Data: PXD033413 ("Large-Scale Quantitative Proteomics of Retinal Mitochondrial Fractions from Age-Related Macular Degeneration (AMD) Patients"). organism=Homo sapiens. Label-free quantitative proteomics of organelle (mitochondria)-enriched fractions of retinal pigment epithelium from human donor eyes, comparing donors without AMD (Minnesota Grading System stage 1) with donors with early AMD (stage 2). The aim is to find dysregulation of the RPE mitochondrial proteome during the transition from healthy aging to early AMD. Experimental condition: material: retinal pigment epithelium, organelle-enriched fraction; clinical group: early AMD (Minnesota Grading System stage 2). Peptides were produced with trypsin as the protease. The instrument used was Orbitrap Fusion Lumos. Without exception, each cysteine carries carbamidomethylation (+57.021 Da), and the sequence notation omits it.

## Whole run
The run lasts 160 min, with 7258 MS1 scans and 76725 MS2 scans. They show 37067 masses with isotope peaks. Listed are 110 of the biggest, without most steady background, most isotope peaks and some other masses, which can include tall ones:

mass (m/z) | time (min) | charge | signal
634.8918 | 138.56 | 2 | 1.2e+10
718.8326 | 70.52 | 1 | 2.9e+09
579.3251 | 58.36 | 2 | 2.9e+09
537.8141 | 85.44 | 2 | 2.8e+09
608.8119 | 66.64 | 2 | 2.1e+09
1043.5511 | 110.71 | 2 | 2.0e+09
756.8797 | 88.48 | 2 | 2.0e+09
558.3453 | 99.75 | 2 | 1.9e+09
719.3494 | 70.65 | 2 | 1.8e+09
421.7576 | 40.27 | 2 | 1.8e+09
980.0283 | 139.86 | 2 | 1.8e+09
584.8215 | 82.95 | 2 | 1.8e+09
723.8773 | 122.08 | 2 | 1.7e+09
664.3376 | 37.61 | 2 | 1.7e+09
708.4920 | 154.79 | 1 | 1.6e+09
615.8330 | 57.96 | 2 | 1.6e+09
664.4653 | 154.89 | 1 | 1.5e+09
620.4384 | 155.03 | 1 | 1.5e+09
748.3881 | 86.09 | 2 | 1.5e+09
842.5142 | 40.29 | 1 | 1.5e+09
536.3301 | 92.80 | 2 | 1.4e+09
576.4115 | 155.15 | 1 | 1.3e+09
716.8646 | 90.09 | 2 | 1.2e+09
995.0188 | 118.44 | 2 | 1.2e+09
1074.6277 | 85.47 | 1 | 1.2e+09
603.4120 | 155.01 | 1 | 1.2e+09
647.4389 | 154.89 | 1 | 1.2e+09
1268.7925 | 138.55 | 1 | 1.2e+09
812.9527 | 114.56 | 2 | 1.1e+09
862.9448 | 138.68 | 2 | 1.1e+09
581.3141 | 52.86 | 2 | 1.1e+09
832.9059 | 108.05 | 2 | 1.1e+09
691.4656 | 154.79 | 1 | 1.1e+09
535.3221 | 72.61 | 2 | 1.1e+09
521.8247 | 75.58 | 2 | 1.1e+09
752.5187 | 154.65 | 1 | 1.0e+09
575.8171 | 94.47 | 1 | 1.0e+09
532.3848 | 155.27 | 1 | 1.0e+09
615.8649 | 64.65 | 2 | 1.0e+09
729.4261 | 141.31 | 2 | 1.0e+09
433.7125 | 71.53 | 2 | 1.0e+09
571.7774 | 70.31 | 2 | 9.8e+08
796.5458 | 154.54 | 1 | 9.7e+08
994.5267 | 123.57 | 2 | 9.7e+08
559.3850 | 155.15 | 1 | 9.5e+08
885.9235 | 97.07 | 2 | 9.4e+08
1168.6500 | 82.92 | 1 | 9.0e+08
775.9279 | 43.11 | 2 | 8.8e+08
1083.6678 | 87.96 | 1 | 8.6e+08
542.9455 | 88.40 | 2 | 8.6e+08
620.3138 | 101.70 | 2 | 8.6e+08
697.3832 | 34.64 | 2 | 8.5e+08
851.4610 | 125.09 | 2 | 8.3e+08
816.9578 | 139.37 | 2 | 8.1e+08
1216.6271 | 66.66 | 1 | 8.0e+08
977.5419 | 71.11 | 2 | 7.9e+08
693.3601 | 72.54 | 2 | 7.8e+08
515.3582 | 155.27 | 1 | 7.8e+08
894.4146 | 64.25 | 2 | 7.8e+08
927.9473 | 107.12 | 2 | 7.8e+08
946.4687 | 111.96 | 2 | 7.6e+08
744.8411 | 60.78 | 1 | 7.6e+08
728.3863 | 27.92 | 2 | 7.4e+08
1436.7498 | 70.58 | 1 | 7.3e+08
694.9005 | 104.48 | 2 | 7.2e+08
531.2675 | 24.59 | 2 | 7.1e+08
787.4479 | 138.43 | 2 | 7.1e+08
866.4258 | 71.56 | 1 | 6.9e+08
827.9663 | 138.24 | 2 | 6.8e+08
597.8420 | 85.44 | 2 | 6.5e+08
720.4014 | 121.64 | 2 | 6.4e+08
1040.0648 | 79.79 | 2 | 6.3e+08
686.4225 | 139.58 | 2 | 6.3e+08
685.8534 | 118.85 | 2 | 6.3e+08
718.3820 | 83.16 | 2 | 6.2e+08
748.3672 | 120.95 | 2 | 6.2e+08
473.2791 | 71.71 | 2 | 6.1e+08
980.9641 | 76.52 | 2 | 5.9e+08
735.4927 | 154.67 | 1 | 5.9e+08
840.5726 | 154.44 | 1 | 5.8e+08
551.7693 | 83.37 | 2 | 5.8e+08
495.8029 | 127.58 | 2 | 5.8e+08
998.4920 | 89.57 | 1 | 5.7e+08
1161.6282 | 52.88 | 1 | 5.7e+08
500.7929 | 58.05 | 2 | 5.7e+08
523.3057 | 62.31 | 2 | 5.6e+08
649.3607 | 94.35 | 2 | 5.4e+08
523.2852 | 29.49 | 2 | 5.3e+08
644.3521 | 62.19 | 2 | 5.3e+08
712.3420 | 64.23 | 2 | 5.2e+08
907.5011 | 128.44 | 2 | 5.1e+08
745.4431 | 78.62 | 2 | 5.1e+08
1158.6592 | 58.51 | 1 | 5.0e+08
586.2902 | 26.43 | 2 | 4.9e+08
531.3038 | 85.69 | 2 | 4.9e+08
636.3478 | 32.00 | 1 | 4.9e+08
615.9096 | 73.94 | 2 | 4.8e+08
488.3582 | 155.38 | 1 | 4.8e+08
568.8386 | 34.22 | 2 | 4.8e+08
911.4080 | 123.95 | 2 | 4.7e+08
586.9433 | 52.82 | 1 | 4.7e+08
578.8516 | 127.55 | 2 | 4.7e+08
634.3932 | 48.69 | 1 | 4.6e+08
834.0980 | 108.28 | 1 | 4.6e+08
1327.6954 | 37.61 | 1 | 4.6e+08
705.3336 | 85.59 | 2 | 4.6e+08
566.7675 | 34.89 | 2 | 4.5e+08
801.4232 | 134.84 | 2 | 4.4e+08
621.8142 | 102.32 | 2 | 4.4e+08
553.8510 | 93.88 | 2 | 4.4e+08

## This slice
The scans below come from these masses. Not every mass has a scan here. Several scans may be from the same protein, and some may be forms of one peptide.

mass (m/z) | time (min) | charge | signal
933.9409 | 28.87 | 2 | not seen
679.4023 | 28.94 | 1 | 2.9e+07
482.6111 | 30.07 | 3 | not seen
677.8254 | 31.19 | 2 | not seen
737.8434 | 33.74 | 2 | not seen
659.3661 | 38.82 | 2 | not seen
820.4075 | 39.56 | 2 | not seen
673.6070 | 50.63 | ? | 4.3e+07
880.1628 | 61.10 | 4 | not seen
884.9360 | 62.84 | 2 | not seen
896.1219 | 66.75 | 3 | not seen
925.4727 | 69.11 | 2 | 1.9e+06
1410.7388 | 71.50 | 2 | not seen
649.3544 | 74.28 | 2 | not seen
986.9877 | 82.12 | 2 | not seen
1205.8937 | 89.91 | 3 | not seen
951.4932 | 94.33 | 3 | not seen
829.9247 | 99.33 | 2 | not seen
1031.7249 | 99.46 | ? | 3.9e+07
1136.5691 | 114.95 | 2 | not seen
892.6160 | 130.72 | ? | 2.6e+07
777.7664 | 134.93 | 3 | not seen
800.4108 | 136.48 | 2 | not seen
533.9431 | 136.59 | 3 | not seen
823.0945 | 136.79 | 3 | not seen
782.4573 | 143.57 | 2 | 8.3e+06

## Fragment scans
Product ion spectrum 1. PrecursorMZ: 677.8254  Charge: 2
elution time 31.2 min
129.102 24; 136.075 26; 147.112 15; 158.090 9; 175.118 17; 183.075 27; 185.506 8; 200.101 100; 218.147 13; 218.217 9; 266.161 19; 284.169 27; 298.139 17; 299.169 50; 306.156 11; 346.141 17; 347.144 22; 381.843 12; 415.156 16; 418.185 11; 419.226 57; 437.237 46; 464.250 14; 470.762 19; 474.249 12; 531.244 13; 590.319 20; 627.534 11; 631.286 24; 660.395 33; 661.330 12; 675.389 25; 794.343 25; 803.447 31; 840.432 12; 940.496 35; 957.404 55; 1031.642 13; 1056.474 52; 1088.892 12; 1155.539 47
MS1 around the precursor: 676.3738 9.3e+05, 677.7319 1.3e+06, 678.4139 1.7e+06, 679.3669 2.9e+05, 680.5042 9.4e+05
Top candidate: AQVVYYSEMHK
Certainty: high
Protein: Bridging integrator 3 (BIN3, Q9NQY0)
Ion assignments:
- y1-H2O, 129.102
- imm. Y, 136.075
- y1, 147.112
- b2-NH3, 183.075
- b2, 200.101
- y2-H2O, 266.161
- y2, 284.169
- b3, 299.169
- y5, 631.286
- y6, 794.343
- y7, 957.404
- y8, 1056.474
- y9, 1155.539

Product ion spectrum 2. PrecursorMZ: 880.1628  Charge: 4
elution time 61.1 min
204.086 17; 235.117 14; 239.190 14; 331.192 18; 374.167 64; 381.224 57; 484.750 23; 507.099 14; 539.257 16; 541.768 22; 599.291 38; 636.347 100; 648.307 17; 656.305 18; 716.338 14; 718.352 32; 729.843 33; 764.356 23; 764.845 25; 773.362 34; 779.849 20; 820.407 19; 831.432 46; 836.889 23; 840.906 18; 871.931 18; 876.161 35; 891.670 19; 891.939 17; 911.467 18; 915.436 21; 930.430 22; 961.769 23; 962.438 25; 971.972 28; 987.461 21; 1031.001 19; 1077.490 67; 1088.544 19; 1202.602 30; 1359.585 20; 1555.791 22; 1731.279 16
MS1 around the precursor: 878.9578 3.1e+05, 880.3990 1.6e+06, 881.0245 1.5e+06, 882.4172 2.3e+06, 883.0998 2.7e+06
Top candidate: FRTPSELHNDNFSLSTIAEGSHPNDDPSAPHK
Certainty: fairly high
Protein: a variant or close relative of Chondroitin sulfate proteoglycan 5 (CSPG5, O95196)
Ion assignments:
- internal-HP, 235.117
- y3, 381.224
- b8(2+), 484.750
- y10(2+), 539.257
- b9(2+), 541.768
- b10(2+), 599.291
- y6, 636.347
- b11(2+), 656.305
- b6, 718.352
- b12(2+), 729.843
- b13-H2O(2+), 764.356
- b13-NH3(2+), 764.845
- b13(2+), 773.362
- y15(2+), 779.849
- b7, 831.432
- b16-NH3(2+), 915.436
- y18(2+), 930.430
- y9-H2O, 962.438
- b17-NH3(2+), 971.972
- y10, 1077.490

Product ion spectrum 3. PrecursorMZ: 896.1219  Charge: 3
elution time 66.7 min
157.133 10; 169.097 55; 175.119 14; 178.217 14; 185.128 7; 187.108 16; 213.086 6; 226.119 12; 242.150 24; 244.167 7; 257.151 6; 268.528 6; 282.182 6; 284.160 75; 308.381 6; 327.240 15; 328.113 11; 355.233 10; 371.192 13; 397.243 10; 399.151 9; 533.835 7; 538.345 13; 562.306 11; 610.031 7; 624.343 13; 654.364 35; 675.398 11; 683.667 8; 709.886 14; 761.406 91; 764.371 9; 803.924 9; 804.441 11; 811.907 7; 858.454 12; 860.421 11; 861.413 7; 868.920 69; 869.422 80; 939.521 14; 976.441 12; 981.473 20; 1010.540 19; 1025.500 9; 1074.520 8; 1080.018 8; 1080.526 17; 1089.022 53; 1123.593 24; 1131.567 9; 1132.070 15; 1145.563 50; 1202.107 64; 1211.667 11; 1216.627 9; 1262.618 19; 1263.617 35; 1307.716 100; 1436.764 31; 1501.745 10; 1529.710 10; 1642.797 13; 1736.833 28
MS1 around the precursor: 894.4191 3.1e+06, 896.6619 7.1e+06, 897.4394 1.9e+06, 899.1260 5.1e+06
Top candidate: GLARPEHPPPAPTGQDDPQSQLLPAP
Certainty: fairly high
Protein: Endosomal/lysosomal proton channel TMEM175 (TMEM175, Q9BSA9)
Ion assignments:
- internal-LA-CO, 157.133
- y2-H2O, 169.097
- internal-LA, 185.128
- y2, 187.108
- internal-DP, 213.086
- internal-PQ, 226.119
- b3, 242.150
- internal-LPA, 282.182
- y3, 284.160
- internal-DDP, 328.113
- internal-QLL, 355.233
- y4, 397.243
- b11(2+), 562.306
- b6, 624.343
- b7, 761.406
- b8, 858.454
- b17(2+), 868.920
- b17(2+)+i, 869.422
- b19(2+), 981.473
- b21-H2O(2+), 1080.018
- b21-H2O(2+)+i, 1080.526
- b21(2+), 1089.022
- b11, 1123.593
- b22(2+), 1145.563
- b23(2+), 1202.107
- b17, 1736.833

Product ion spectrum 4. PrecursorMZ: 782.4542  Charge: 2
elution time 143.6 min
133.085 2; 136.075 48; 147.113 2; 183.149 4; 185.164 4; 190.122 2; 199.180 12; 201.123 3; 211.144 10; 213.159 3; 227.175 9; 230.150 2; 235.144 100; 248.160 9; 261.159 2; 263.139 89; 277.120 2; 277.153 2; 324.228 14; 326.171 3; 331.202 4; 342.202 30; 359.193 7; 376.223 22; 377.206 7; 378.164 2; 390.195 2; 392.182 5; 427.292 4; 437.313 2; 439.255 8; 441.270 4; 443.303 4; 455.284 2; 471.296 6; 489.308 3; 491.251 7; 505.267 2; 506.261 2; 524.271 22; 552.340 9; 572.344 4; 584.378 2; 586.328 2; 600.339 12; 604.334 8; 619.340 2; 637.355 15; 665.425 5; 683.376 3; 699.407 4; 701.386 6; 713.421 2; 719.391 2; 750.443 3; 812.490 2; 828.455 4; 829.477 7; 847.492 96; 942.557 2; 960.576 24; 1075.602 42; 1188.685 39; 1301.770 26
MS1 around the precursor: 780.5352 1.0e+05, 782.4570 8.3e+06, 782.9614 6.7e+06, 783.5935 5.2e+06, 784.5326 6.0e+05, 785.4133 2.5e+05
Top candidate: YVILDIPLLFETK
Certainty: high
Protein: Dephospho-CoA kinase domain-containing protein (DCAKD, Q8WVC6)
Ion assignments:
- imm. Y, 136.075
- y1, 147.113
- internal-IP-CO, 183.149
- internal-VI-CO, 185.164
- internal-IL-CO, 199.180
- internal-IP, 211.144
- internal-VI, 213.159
- internal-IL, 227.175
- y2-H2O, 230.150
- a2, 235.144
- y2, 248.160
- internal-LF, 261.159
- b2, 263.139
- internal-FE, 277.120
- internal-IPL, 324.228
- internal-DIP, 326.171
- internal-ILD, 342.202
- y3-H2O, 359.193
- b3, 376.223
- y3, 377.206
- internal-FET, 378.164
- internal-IPLL, 437.313
- internal-LDIP, 439.255
- internal-VILD, 441.270
- internal-ILDI, 455.284
- b4-H2O, 471.296
- b4, 489.308
- internal-LFET, 491.251
- y4-H2O, 506.261
- y4, 524.271
- b5-H2O, 586.328
- internal-PLLFE, 600.339
- b5, 604.334
- y5-H2O, 619.340
- y5, 637.355
- b6-H2O, 699.407
- internal-PLLFET, 701.386
- y6, 750.443
- y7-H2O, 829.477
- y7, 847.492
- y8-H2O, 942.557
- y8, 960.576
- y9, 1075.602
- y10, 1188.685
- y11, 1301.770

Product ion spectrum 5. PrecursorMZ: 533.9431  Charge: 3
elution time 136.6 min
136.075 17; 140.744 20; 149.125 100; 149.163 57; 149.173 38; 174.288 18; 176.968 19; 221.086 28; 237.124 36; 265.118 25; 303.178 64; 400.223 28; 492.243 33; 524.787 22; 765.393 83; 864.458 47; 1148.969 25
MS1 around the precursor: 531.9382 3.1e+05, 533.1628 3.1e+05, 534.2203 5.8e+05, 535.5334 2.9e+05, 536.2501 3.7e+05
Top candidate: TYINPFVSFLDQR
Certainty: low
Runners-up: TYINPFVSFIDQR - low
Leucine and isoleucine cannot be told apart here.
Protein: Protein transport protein Sec24B (SEC24B, O95487) (or a close relative)
Ion assignments, taking the likeliest candidate:
- imm. Y, 136.075
- a2, 237.124
- b2, 265.118
- y2, 303.178
- b4, 492.243
- y6, 765.393
- y7, 864.458

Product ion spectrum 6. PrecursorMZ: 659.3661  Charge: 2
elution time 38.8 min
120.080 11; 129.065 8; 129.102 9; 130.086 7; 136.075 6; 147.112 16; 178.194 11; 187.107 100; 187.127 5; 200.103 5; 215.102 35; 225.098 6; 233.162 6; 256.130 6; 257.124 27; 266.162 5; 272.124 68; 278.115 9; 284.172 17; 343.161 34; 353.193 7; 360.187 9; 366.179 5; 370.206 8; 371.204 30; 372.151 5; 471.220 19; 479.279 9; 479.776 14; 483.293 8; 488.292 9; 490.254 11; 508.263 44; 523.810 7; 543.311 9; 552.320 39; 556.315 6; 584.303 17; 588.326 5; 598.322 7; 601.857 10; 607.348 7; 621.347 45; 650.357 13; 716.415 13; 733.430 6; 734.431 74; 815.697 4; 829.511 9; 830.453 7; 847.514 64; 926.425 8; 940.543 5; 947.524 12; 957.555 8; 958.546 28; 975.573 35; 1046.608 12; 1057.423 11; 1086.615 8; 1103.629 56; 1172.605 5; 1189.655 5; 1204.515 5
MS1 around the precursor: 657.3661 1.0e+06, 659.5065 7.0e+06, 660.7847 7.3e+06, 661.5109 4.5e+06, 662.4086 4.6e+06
Top candidate: DVGAQILLHSHK
Certainty: high
Protein: Cytosolic non-specific dipeptidase (CNDP2, Q96KP4)
Ion assignments:
- internal-GA, 129.065
- y1-H2O, 129.102
- y1-NH3, 130.086
- y1, 147.112
- a2, 187.107
- internal-AQ, 200.103
- b2, 215.102
- internal-HS, 225.098
- internal-GAQ, 257.124
- y2-H2O, 266.162
- b3, 272.124
- y2, 284.172
- b4, 343.161
- y3-H2O, 353.193
- internal-GAQI, 370.206
- y3, 371.204
- b5, 471.220
- y8-NH3(2+), 479.776
- y8(2+), 488.292
- y4-H2O, 490.254
- y4, 508.263
- y9(2+), 523.810
- y10-H2O(2+), 543.311
- y10(2+), 552.320
- b6, 584.303
- y11(2+), 601.857
- y5, 621.347
- parent-H2O(2+), 650.357
- y6-H2O, 716.415
- y6, 734.431
- y7-H2O, 829.511
- y7, 847.514
- b9, 947.524
- y8-H2O, 957.555
- y8-NH3, 958.546
- y8, 975.573
- y9, 1046.608
- y10-NH3, 1086.615
- y10, 1103.629

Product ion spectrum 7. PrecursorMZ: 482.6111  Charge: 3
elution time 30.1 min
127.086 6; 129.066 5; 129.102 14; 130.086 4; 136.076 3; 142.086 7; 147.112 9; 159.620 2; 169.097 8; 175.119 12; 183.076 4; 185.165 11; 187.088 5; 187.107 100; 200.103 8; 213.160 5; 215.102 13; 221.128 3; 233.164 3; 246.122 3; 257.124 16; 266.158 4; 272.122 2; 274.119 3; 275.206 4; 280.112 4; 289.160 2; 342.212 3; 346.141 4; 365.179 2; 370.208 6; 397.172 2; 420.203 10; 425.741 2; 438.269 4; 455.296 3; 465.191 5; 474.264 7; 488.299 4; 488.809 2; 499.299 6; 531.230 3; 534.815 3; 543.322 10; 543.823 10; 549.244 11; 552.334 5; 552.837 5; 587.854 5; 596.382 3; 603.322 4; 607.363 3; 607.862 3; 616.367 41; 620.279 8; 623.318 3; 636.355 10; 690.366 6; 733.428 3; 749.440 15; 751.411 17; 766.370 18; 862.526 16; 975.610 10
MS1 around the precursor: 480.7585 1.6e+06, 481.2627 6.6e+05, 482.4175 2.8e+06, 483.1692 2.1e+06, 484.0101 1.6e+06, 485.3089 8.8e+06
Relative to scan 6, this peptide measures about 128.09 Da heavier. The peaks in common include that scan's b2, b3 and y1. Shifted by that mass: that scan's y3 to 499.299 (y4 here), y4 to 636.355 (y5 here), y5 to 749.440 (y6 here), y6 to 862.526 (y7 here), y7 to 975.610 (y8 here).
Top candidate: DVGAQILLHSHKK
Certainty: high
Protein: Cytosolic non-specific dipeptidase (CNDP2, Q96KP4)
Ion assignments:
- internal-GA, 129.066
- y1-H2O, 129.102
- y1-NH3, 130.086
- y1, 147.112
- a2, 187.107
- internal-AQ, 200.103
- b2, 215.102
- internal-GAQ, 257.124
- internal-HK, 266.158
- b3, 272.122
- y2, 275.206
- internal-GAQI, 370.208
- b9(2+), 474.264
- y8(2+), 488.299
- y4, 499.299
- y9-H2O(2+), 543.322
- y9-NH3(2+), 543.823
- y9(2+), 552.334
- y9(2+)+i, 552.837
- y10(2+), 587.854
- y11-H2O(2+), 607.363
- y11-NH3(2+), 607.862
- y11(2+), 616.367
- y5, 636.355
- y6, 749.440
- y7, 862.526
- y8, 975.610

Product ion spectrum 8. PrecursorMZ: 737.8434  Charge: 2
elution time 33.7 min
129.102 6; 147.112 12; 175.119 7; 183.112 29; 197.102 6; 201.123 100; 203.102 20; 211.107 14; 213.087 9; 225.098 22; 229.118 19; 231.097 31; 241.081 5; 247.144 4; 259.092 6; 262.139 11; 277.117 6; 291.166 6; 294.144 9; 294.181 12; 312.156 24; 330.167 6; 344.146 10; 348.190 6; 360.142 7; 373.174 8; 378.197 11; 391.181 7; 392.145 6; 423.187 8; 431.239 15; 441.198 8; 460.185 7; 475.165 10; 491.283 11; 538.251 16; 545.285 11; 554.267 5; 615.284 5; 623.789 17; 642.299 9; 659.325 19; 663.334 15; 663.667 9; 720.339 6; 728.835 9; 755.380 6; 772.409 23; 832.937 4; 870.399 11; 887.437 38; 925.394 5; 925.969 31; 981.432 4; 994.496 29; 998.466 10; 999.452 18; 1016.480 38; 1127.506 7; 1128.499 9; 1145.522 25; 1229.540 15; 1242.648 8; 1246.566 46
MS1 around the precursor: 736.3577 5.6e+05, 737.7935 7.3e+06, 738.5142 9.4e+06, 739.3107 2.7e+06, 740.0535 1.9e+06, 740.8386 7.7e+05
Top candidate: EVTEEDLNNHFK
Certainty: high
Protein: 3-hydroxyisobutyryl-CoA hydrolase, mitochondrial (HIBCH, Q6NVY1)
Ion assignments:
- y1-H2O, 129.102
- y1, 147.112
- a2, 201.123
- internal-TE-CO, 203.102
- b2-H2O, 211.107
- internal-TE-H2O, 213.087
- b2, 229.118
- internal-TE, 231.097
- internal-EE-H2O, 241.081
- internal-EE, 259.092
- y2, 294.181
- b3-H2O, 312.156
- b3, 330.167
- internal-TEE, 360.142
- y6-NH3(2+), 378.197
- y3, 431.239
- b4-H2O, 441.198
- internal-TEED, 475.165
- y4, 545.285
- y10(2+), 623.789
- y5-NH3, 642.299
- y5, 659.325
- parent-H2O(2+), 728.835
- y6-NH3, 755.380
- y6, 772.409
- y7, 887.437
- y8-H2O, 998.466
- y8-NH3, 999.452
- y8, 1016.480
- y9-H2O, 1127.506
- y9-NH3, 1128.499
- y9, 1145.522
- y10-NH3, 1229.540
- y10, 1246.566

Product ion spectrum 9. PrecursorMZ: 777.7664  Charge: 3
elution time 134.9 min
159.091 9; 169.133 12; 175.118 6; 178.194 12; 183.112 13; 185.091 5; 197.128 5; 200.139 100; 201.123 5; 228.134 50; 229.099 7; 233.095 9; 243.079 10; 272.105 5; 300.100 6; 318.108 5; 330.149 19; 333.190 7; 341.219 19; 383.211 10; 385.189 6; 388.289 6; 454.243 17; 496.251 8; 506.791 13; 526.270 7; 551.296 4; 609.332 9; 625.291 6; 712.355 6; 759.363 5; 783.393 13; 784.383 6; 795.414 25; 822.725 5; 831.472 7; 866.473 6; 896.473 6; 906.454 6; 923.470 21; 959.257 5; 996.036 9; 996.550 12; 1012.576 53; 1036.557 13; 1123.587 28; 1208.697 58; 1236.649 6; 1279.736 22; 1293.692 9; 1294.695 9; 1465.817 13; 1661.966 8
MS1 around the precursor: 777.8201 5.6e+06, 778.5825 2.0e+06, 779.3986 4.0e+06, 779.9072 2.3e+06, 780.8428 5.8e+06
Top candidate: NILPMTPVWAPVPNLNADLKK
Certainty: fairly high
Protein: Protein transport protein Sec24B (SEC24B, O95487)
Ion assignments:
- imm. W, 159.091
- internal-PV-CO, 169.133
- internal-PV, 197.128
- a2, 200.139
- b2, 228.134
- internal-PM, 229.099
- internal-MT, 233.095
- internal-PMT, 330.149
- b3, 341.219
- y3, 388.289
- internal-PVWA, 454.243
- y9(2+), 506.791
- internal-PMTPV, 526.270
- b5-H2O, 551.296
- internal-PNLNAD, 625.291
- y15(2+), 831.472
- b8, 866.473
- y18(2+), 996.036
- y9, 1012.576
- b10, 1123.587
- y11, 1208.697
- y12, 1279.736
- y13, 1465.817

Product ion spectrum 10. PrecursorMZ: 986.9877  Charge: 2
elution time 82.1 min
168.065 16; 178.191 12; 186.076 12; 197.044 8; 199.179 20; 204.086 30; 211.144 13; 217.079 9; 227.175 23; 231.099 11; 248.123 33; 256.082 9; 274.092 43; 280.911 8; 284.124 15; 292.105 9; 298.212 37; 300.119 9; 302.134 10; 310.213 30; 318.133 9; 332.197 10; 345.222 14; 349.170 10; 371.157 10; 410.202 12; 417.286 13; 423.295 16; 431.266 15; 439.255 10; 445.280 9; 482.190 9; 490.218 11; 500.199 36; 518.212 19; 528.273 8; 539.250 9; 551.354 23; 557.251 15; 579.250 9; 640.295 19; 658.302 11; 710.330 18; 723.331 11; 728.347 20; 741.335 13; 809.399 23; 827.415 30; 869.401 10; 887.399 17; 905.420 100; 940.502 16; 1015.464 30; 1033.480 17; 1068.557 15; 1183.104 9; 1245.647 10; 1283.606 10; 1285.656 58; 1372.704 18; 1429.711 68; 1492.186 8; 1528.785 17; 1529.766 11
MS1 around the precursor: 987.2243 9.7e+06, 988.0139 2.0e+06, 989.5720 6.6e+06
Top candidate: EATDTPIVIQPASATETTQ
Certainty: fairly high
Protein: DnaJ homolog subfamily C member 5 (DNAJC5, Q9H3Z4)
Ion assignments:
- y2-NH3, 231.099
- y2, 248.123
- b3-H2O, 284.124
- b3, 302.134
- internal-PIV, 310.213
- y3, 349.170
- internal-PIVI, 423.295
- a5, 490.218
- b5-H2O, 500.199
- b5, 518.212
- internal-PIVIQ, 551.354
- b7-H2O, 710.330
- b7, 728.347
- b8-H2O, 809.399
- b8, 827.415
- y9-H2O, 887.399
- y9, 905.420
- b9, 940.502
- y10-H2O, 1015.464
- y10, 1033.480
- b10, 1068.557
- y12, 1245.647

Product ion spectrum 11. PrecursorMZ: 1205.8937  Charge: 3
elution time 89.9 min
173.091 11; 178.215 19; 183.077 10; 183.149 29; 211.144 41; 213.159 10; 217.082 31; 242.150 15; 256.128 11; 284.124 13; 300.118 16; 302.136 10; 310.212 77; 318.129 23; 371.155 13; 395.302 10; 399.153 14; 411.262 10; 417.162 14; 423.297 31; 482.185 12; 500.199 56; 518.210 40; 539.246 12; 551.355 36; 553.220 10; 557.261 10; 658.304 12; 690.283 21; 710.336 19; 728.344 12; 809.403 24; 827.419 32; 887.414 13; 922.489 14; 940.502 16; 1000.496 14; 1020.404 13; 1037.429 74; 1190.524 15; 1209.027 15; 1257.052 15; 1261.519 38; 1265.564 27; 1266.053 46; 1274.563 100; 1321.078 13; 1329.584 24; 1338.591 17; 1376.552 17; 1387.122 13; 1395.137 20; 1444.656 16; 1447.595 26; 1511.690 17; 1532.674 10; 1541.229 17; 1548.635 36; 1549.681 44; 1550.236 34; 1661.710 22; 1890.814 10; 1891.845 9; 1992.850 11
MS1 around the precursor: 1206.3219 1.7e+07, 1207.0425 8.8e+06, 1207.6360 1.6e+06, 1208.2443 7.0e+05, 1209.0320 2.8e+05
Compared with scan 10, this peptide measures about 1642.70 Da heavier. Shared peaks include scan 10's b3, b5, b7, b8 and b9. Moved by the same mass: that scan's y2 to 1890.814 (y17 here).
Top candidate: EATDTPIVIQPASATETTQLTADSHPSYHTDGFN
Certainty: high
Protein: DnaJ homolog subfamily C member 5 (DNAJC5, Q9H3Z4)
Ion assignments:
- a2, 173.091
- b2-H2O, 183.077
- internal-PI-CO, 183.149
- internal-PI, 211.144
- internal-IV, 213.159
- internal-TD, 217.082
- internal-IQ, 242.150
- internal-PAS, 256.128
- b3-H2O, 284.124
- internal-TDT-H2O, 300.118
- b3, 302.136
- internal-PIV, 310.212
- internal-TDT, 318.129
- b4-H2O, 399.153
- internal-TPIV, 411.262
- b4, 417.162
- internal-PIVI, 423.297
- b5-H2O, 500.199
- b5, 518.210
- internal-PIVIQ, 551.355
- y5, 553.220
- y6, 690.283
- b7-H2O, 710.336
- b7, 728.344
- b8-H2O, 809.403
- b8, 827.419
- b9-H2O, 922.489
- b9, 940.502
- y9-NH3, 1020.404
- y9, 1037.429
- y22(2+), 1190.524
- y11, 1261.519
- y24-H2O(2+), 1265.564
- y24-NH3(2+), 1266.053
- y24(2+), 1274.563
- y25-H2O(2+), 1329.584
- y25(2+), 1338.591
- y12, 1376.552
- y26(2+), 1395.137
- y27(2+), 1444.656
- y13, 1447.595
- y29-NH3(2+), 1541.229
- y14, 1548.635
- y15, 1661.710
- y17, 1890.814

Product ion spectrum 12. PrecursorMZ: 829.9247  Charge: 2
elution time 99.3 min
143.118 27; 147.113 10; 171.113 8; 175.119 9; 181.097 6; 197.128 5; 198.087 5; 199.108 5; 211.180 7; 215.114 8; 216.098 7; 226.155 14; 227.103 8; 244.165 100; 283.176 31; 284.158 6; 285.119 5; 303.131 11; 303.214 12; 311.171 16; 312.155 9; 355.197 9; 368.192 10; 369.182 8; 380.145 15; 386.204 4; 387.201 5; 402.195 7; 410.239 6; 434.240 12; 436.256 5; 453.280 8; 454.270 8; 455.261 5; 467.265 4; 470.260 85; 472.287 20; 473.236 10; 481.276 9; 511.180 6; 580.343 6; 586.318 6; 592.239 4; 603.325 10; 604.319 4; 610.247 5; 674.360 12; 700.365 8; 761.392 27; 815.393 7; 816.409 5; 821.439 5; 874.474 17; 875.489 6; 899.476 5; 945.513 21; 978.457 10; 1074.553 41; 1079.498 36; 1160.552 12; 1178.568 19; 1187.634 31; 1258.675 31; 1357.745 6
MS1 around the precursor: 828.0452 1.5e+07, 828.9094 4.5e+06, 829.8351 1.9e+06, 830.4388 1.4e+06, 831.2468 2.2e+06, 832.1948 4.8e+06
Top candidate: GINT(-h2o)LVTYDMVPEPK
Certainty: very low
Protein: Cytochrome c oxidase subunit 5A, mitochondrial (COX5A, P20674), if the peptide is right
Ion assignments:
- a2, 143.118
- y1, 147.113
- b2, 171.113
- internal-T(-h2o)L, 197.128
- internal-NT(-h2o), 198.087
- internal-PE-CO, 199.108
- y2-H2O, 226.155
- internal-PE, 227.103
- y2, 244.165
- internal-INT(-h2o), 311.171
- y3-H2O, 355.197
- b4, 368.192
- internal-TYD, 380.145
- internal-NT(-h2o)LV, 410.239
- a5, 453.280
- y4, 470.260
- b5, 481.276
- b6, 580.343
- y6, 700.365
- y7, 815.393
- y8, 978.457
- y9, 1079.498
- y10-H2O, 1160.552
- y10, 1178.568

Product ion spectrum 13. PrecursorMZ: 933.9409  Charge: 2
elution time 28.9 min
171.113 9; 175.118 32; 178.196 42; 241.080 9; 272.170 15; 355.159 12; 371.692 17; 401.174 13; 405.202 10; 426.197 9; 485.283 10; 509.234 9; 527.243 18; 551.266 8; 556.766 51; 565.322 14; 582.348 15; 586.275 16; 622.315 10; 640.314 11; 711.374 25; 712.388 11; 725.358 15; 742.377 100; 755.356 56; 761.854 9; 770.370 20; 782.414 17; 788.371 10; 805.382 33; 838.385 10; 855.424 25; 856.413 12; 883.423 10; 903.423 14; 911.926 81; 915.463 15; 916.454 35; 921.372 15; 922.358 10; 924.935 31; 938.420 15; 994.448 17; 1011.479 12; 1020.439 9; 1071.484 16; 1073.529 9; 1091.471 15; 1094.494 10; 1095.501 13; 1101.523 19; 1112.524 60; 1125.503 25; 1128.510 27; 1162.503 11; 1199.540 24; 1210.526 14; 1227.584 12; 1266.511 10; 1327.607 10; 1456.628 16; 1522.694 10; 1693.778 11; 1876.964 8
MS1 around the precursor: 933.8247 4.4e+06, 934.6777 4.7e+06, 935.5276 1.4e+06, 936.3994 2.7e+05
Top candidate: TPEQALDTPGDCPPGRR
Certainty: high
Protein: Endosomal/lysosomal proton channel TMEM175 (TMEM175, Q9BSA9)
Ion assignments:
- a2, 171.113
- y1, 175.118
- internal-PEQ, 355.159
- internal-PEQA, 426.197
- b5-H2O, 509.234
- b5, 527.243
- y10(2+), 556.766
- y5-NH3, 565.322
- y5, 582.348
- b6-H2O, 622.315
- y6-NH3, 725.358
- y6, 742.377
- b7, 755.356
- y14-NH3(2+), 761.854
- y14(2+), 770.370
- b8-H2O, 838.385
- b8, 856.413
- y16(2+), 883.423
- parent-H2O(2+), 924.935
- y9-NH3, 994.448
- y9, 1011.479
- y10-NH3, 1095.501
- y10, 1112.524
- b11, 1125.503
- y11-NH3, 1210.526
- y14-NH3, 1522.694

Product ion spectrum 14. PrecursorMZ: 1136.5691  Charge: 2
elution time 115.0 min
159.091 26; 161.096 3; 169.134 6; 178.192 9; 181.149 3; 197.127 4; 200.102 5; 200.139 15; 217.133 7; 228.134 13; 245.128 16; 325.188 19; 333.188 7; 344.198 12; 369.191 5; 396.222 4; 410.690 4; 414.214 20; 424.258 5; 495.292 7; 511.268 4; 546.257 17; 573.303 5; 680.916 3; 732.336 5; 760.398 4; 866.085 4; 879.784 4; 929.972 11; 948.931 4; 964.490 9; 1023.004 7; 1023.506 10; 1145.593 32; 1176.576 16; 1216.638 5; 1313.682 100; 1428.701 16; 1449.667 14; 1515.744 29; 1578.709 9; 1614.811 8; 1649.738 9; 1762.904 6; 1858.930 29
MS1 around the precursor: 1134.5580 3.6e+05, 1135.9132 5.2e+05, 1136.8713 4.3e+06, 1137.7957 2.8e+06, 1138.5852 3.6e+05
Top candidate: NLWPFVSDPAPTASSQAAVSAR
Certainty: fairly high
Protein: Syntaxin-binding protein 2 (STXBP2, Q15833)
Ion assignments:
- imm. W, 159.091
- internal-QA, 200.102
- a2, 200.139
- internal-PF-CO, 217.133
- b2, 228.134
- internal-PF, 245.128
- y3, 333.188
- internal-PFV, 344.198
- b3, 414.214
- b4, 511.268
- internal-PFVSD, 546.257
- y12(2+), 573.303
- y19(2+), 929.972
- y20(2+), 1023.004
- y20(2+)+i, 1023.506
- y12, 1145.593
- y13, 1216.638
- y14, 1313.682
- y15, 1428.701
- y16, 1515.744
- y17, 1614.811
- y19, 1858.930

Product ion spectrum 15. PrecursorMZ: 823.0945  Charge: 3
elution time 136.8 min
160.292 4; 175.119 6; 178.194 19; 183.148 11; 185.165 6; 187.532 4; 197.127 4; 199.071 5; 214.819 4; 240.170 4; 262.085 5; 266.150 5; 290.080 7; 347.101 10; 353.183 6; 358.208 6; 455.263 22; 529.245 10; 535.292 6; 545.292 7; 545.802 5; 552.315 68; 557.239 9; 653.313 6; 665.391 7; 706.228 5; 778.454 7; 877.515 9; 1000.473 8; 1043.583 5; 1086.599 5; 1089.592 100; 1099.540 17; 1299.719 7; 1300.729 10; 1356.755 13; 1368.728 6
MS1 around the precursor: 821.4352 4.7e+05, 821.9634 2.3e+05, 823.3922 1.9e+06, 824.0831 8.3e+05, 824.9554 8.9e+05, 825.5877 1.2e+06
Top candidate: VISPTGNEAMVPSVCFLIPPPNK
Certainty: fairly high
Protein: Microtubule-actin cross-linking factor 1, isoforms 1/2/3/4/5 (MACF1, Q9UPN3)
Ion assignments:
- a2, 185.165
- y3, 358.208
- y4, 455.263
- y5-NH3, 535.292
- y5, 552.315
- y6, 665.391
- b10, 1000.473
- b11, 1099.540
- y12, 1368.728

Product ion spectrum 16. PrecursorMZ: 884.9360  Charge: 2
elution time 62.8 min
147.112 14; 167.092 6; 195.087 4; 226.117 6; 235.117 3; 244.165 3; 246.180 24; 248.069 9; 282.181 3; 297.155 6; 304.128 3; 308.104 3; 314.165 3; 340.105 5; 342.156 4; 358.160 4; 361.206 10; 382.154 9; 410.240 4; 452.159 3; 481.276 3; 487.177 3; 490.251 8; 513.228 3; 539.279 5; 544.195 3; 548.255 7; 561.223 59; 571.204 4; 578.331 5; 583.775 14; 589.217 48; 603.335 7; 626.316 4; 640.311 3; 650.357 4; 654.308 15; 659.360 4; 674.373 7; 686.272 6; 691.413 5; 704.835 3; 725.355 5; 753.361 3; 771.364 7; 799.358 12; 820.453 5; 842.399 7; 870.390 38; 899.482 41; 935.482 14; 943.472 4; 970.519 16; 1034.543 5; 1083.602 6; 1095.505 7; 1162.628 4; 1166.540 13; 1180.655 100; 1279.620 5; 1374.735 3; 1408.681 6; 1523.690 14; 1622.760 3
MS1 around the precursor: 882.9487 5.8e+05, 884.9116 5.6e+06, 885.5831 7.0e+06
Top candidate: SCFGHPLAPQALEDVK
Certainty: high
Protein: Mitochondrial Rho GTPase 2 (RHOT2, Q8IXI1)
Ion assignments:
- y1, 147.112
- internal-GH-CO, 167.092
- internal-GH, 195.087
- internal-PQ, 226.117
- internal-HP, 235.117
- y2, 246.180
- b2, 248.069
- internal-PLA, 282.181
- internal-APQ, 297.155
- internal-CF, 308.104
- internal-FGH, 342.156
- internal-LED, 358.160
- y3, 361.206
- internal-LAPQ, 410.240
- b4, 452.159
- y4, 490.251
- internal-PQALE, 539.279
- b10(2+), 548.255
- a5, 561.223
- b5-H2O, 571.204
- internal-PLAPQA, 578.331
- b11(2+), 583.775
- b5, 589.217
- y5, 603.335
- b12(2+), 640.311
- y12-H2O(2+), 650.357
- internal-PQALED, 654.308
- y12(2+), 659.360
- y6, 674.373
- b6, 686.272
- b13(2+), 704.835
- a7, 771.364
- b7, 799.358
- a8, 842.399
- b8, 870.390
- y8, 899.482
- y9, 970.519
- y10, 1083.602
- b10, 1095.505
- b11, 1166.540
- y11, 1180.655
- b12, 1279.620
- y13, 1374.735
- b13, 1408.681
- b14, 1523.690
- b15, 1622.760

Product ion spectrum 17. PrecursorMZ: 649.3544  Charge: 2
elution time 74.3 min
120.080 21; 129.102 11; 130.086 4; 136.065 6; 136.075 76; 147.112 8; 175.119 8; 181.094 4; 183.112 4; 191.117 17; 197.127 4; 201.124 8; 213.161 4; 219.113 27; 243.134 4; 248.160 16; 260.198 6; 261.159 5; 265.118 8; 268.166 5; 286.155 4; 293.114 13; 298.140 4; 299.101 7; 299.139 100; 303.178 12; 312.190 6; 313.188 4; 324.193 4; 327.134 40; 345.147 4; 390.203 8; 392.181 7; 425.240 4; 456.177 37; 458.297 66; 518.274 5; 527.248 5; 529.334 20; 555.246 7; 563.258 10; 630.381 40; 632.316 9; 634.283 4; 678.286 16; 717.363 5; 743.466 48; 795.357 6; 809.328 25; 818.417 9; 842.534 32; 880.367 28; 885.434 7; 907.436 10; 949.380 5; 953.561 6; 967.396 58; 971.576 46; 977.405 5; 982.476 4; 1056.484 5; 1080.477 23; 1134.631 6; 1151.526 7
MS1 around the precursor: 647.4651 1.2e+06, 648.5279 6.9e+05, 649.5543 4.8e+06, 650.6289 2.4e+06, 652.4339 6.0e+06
Top candidate: YYEVLTAPITK
Certainty: high
Protein: Pyridine nucleotide-disulfide oxidoreductase domain-containing protein 2 (PYROXD2, Q8N2H3)
Ion assignments:
- y1-H2O, 129.102
- y1-NH3, 130.086
- imm. Y, 136.075
- y1, 147.112
- internal-VL, 213.161
- y2, 248.160
- internal-YE-CO, 265.118
- internal-YE, 293.114
- a2, 299.139
- internal-PIT, 312.190
- b2, 327.134
- internal-YEV, 392.181
- b3, 456.177
- y4, 458.297
- a4, 527.248
- y5, 529.334
- b4, 555.246
- y6, 630.381
- y7, 743.466
- y8, 842.534
- y9-H2O, 953.561
- y9, 971.576
- y10, 1134.631
Another precursor seems to contribute: FALSAMDMEQR (2+, m/z 649.80): y1 175.119, b2 219.113, y2 303.178, y4 563.258, y5 678.286, y6 809.328, y7 880.367, y8 967.396, y9 1080.477, y10 1151.526

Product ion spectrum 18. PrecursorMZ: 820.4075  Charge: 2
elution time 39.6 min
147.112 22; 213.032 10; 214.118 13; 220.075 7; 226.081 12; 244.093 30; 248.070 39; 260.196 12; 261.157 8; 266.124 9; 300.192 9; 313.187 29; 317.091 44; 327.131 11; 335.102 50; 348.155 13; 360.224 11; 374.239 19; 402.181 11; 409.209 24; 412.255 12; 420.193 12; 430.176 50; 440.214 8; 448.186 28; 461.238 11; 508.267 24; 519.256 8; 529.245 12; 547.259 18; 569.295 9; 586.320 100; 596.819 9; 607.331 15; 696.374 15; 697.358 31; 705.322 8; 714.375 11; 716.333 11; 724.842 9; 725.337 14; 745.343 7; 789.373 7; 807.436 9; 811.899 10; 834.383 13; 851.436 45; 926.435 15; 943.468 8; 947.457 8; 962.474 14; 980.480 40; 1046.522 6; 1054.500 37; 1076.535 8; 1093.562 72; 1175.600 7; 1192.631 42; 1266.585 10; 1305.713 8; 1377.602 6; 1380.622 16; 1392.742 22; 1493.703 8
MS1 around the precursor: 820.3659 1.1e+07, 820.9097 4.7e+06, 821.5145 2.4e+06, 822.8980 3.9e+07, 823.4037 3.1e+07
Top candidate: SCSLVLEHQPDNIK
Certainty: high
Protein: Peptidyl-prolyl cis-trans isomerase FKBP8 (FKBP8, Q14318)
Ion assignments:
- y1, 147.112
- a2, 220.075
- b2, 248.070
- y2, 260.196
- internal-HQ, 266.124
- internal-SLV, 300.192
- b3-H2O, 317.091
- internal-PDN, 327.131
- b3, 335.102
- y3, 374.239
- a4, 420.193
- b4-H2O, 430.176
- internal-PDNI, 440.214
- b4, 448.186
- a5, 519.256
- b5-H2O, 529.245
- b5, 547.259
- y5-NH3, 569.295
- y5, 586.320
- y10(2+), 596.819
- y6-H2O, 696.374
- y6-NH3, 697.358
- y6, 714.375
- b7, 789.373
- parent-NH3(2+), 811.899
- y7, 851.436
- b8, 926.435
- y8-H2O, 962.474
- y8, 980.480
- b9, 1054.500
- y9-NH3, 1076.535
- y9, 1093.562
- y10-NH3, 1175.600
- y10, 1192.631
- b11, 1266.585
- y11, 1305.713
- b12, 1380.622
- y12, 1392.742
- b13, 1493.703

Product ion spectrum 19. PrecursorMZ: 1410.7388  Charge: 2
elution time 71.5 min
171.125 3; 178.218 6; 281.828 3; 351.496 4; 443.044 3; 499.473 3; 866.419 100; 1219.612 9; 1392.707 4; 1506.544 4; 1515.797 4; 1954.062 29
Top candidate: FGNPAELHGTKVQIPYLTTEKNSFK isolated at M+1
Certainty: low
Protein: RalBP1-associated Eps domain-containing protein 2 (REPS2, Q8NFH8), if the peptide is right
Ion assignments:
- b8, 866.419
- y17, 1954.062

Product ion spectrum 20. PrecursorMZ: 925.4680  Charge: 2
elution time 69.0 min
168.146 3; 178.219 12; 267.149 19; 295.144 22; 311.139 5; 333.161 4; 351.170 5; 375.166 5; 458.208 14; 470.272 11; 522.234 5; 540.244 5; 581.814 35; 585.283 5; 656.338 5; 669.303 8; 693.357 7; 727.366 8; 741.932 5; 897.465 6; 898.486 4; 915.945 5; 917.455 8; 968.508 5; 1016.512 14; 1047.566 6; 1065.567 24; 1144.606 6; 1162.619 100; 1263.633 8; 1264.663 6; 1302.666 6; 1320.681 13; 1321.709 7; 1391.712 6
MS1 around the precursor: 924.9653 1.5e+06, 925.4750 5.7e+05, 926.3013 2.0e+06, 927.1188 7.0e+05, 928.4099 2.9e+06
Top candidate: not identified
A peptide near this m/z would explain some peaks: FFYAGTPPAGLAADSHVK (2+, m/z 924.97): b2 295.144, b3 458.208, y4 470.272, y6 656.338, y11 1065.567, y12 1162.619

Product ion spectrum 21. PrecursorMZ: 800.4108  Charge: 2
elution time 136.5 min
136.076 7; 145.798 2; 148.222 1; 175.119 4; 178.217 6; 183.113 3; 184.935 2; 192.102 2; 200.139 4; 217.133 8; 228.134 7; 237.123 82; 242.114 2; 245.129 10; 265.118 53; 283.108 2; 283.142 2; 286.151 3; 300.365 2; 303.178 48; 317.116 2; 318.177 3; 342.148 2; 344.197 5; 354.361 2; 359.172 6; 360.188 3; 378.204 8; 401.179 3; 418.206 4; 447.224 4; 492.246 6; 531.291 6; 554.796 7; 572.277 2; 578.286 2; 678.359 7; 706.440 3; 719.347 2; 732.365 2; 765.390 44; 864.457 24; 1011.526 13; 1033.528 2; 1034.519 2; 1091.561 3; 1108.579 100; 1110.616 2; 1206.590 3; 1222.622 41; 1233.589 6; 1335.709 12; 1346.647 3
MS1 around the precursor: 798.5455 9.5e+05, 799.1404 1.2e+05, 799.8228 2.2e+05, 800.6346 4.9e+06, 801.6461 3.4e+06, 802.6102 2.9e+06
Top candidate: TYINPFVSFLDQR
Certainty: low
Runners-up: TYINPFVSFIDQR - low
Leucine and isoleucine cannot be told apart here.
Protein: Protein transport protein Sec24B (SEC24B, O95487) (or a close relative)
Ion assignments, taking the likeliest candidate:
- imm. Y, 136.076
- y1, 175.119
- internal-IN-CO, 200.139
- internal-PF-CO, 217.133
- internal-IN, 228.134
- a2, 237.123
- internal-PF, 245.129
- b2, 265.118
- y2-NH3, 286.151
- y2, 303.178
- internal-PFV, 344.197
- internal-NPF, 359.172
- b3-H2O, 360.188
- b3, 378.204
- y3-NH3, 401.179
- y3, 418.206
- b4, 492.246
- y4, 531.291
- y9(2+), 554.796
- b5-NH3, 572.277
- y5, 678.359
- b6-NH3, 719.347
- y6, 765.390
- y7, 864.457
- y8, 1011.526
- y9-NH3, 1091.561
- y9, 1108.579
- y10, 1222.622
- y11, 1335.709

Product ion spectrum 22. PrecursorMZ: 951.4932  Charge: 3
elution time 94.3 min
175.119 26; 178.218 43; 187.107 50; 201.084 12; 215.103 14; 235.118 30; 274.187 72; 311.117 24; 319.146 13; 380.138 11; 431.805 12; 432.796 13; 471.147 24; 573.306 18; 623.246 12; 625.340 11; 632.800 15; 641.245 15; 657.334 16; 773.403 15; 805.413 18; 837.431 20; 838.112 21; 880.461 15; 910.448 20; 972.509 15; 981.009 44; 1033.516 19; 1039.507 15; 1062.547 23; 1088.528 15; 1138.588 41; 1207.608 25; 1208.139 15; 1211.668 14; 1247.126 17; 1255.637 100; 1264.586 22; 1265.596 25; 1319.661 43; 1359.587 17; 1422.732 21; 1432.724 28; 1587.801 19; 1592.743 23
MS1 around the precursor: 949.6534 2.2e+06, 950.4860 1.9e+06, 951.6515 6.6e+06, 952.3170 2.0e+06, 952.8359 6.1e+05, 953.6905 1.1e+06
Top candidate: DVKPHSLDGLRPDEFLGLTHTYSVR
Certainty: fairly high
Protein: Transmembrane 9 superfamily member 1 (TM9SF1, O15321)
Ion assignments:
- y1, 175.119
- a2, 187.107
- b2, 215.103
- internal-PH, 235.118
- y2, 274.187
- y5, 625.340
- y22(3+), 837.431
- y17-NH3(2+), 972.509
- y17(2+), 981.009
- b10, 1062.547
- y20(2+), 1138.588
- y22-NH3(2+), 1247.126
- y22(2+), 1255.637
- y12, 1422.732

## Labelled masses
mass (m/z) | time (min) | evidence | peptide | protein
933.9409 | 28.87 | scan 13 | TPEQALDTPGDCPPGRR | TMEM175
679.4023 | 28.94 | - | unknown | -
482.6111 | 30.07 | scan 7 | DVGAQILLHSHKK | CNDP2
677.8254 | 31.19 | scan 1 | AQVVYYSEMHK | BIN3
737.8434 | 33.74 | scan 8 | EVTEEDLNNHFK | HIBCH
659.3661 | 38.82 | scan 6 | DVGAQILLHSHK | CNDP2
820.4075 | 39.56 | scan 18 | SCSLVLEHQPDNIK | FKBP8
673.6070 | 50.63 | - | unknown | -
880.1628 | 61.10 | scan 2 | FRTPSELHNDNFSLSTIAEGSHPNDDPSAPHK | a variant or close relative of CSPG5
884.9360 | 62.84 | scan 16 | SCFGHPLAPQALEDVK | RHOT2
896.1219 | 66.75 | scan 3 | GLARPEHPPPAPTGQDDPQSQLLPAP | TMEM175
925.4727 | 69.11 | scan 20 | unknown | -
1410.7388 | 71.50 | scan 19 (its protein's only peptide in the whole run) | FGNPAELHGTKVQIPYLTTEKNSFK isolated at M+1 (uncertain) | REPS2, if the peptide is right (rests on one peptide)
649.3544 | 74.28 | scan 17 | YYEVLTAPITK | PYROXD2
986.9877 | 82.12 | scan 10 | EATDTPIVIQPASATETTQ | DNAJC5
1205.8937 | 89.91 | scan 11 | EATDTPIVIQPASATETTQLTADSHPSYHTDGFN | DNAJC5
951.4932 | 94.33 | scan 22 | DVKPHSLDGLRPDEFLGLTHTYSVR | TM9SF1
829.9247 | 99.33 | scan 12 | GINT(-h2o)LVTYDMVPEPK (only a guess) | COX5A, if the peptide is right
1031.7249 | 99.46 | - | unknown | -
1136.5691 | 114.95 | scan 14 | NLWPFVSDPAPTASSQAAVSAR | STXBP2
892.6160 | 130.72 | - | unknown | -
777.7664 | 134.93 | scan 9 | NILPMTPVWAPVPNLNADLKK | SEC24B
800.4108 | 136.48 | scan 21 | TYINPFVSFLDQR (I or L uncertain) | SEC24B (or a close relative)
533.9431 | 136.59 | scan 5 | TYINPFVSFLDQR (I or L uncertain) | SEC24B (or a close relative)
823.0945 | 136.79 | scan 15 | VISPTGNEAMVPSVCFLIPPPNK | MACF1
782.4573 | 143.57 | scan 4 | YVILDIPLLFETK | DCAKD

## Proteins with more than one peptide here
- Scans 3 and 13: 2 peptides of Endosomal/lysosomal proton channel TMEM175 (TMEM175, Q9BSA9). These scans cover residues 6-22 and 478-503 of its 504 residues.
- Scans 5, 9 and 21: 2 peptides of Protein transport protein Sec24B (SEC24B, O95487). These scans cover residues 532-552 and 610-622 of its 1268 residues. 1 of the peptides could also come from a close relative.
- Scans 6 and 7: 2 peptides of Cytosolic non-specific dipeptidase (CNDP2, Q96KP4). These scans cover residues 290-302 of its 475 residues.
- Scans 10 and 11: 2 peptides of DnaJ homolog subfamily C member 5 (DNAJC5, Q9H3Z4). These scans cover residues 165-198 of its 198 residues.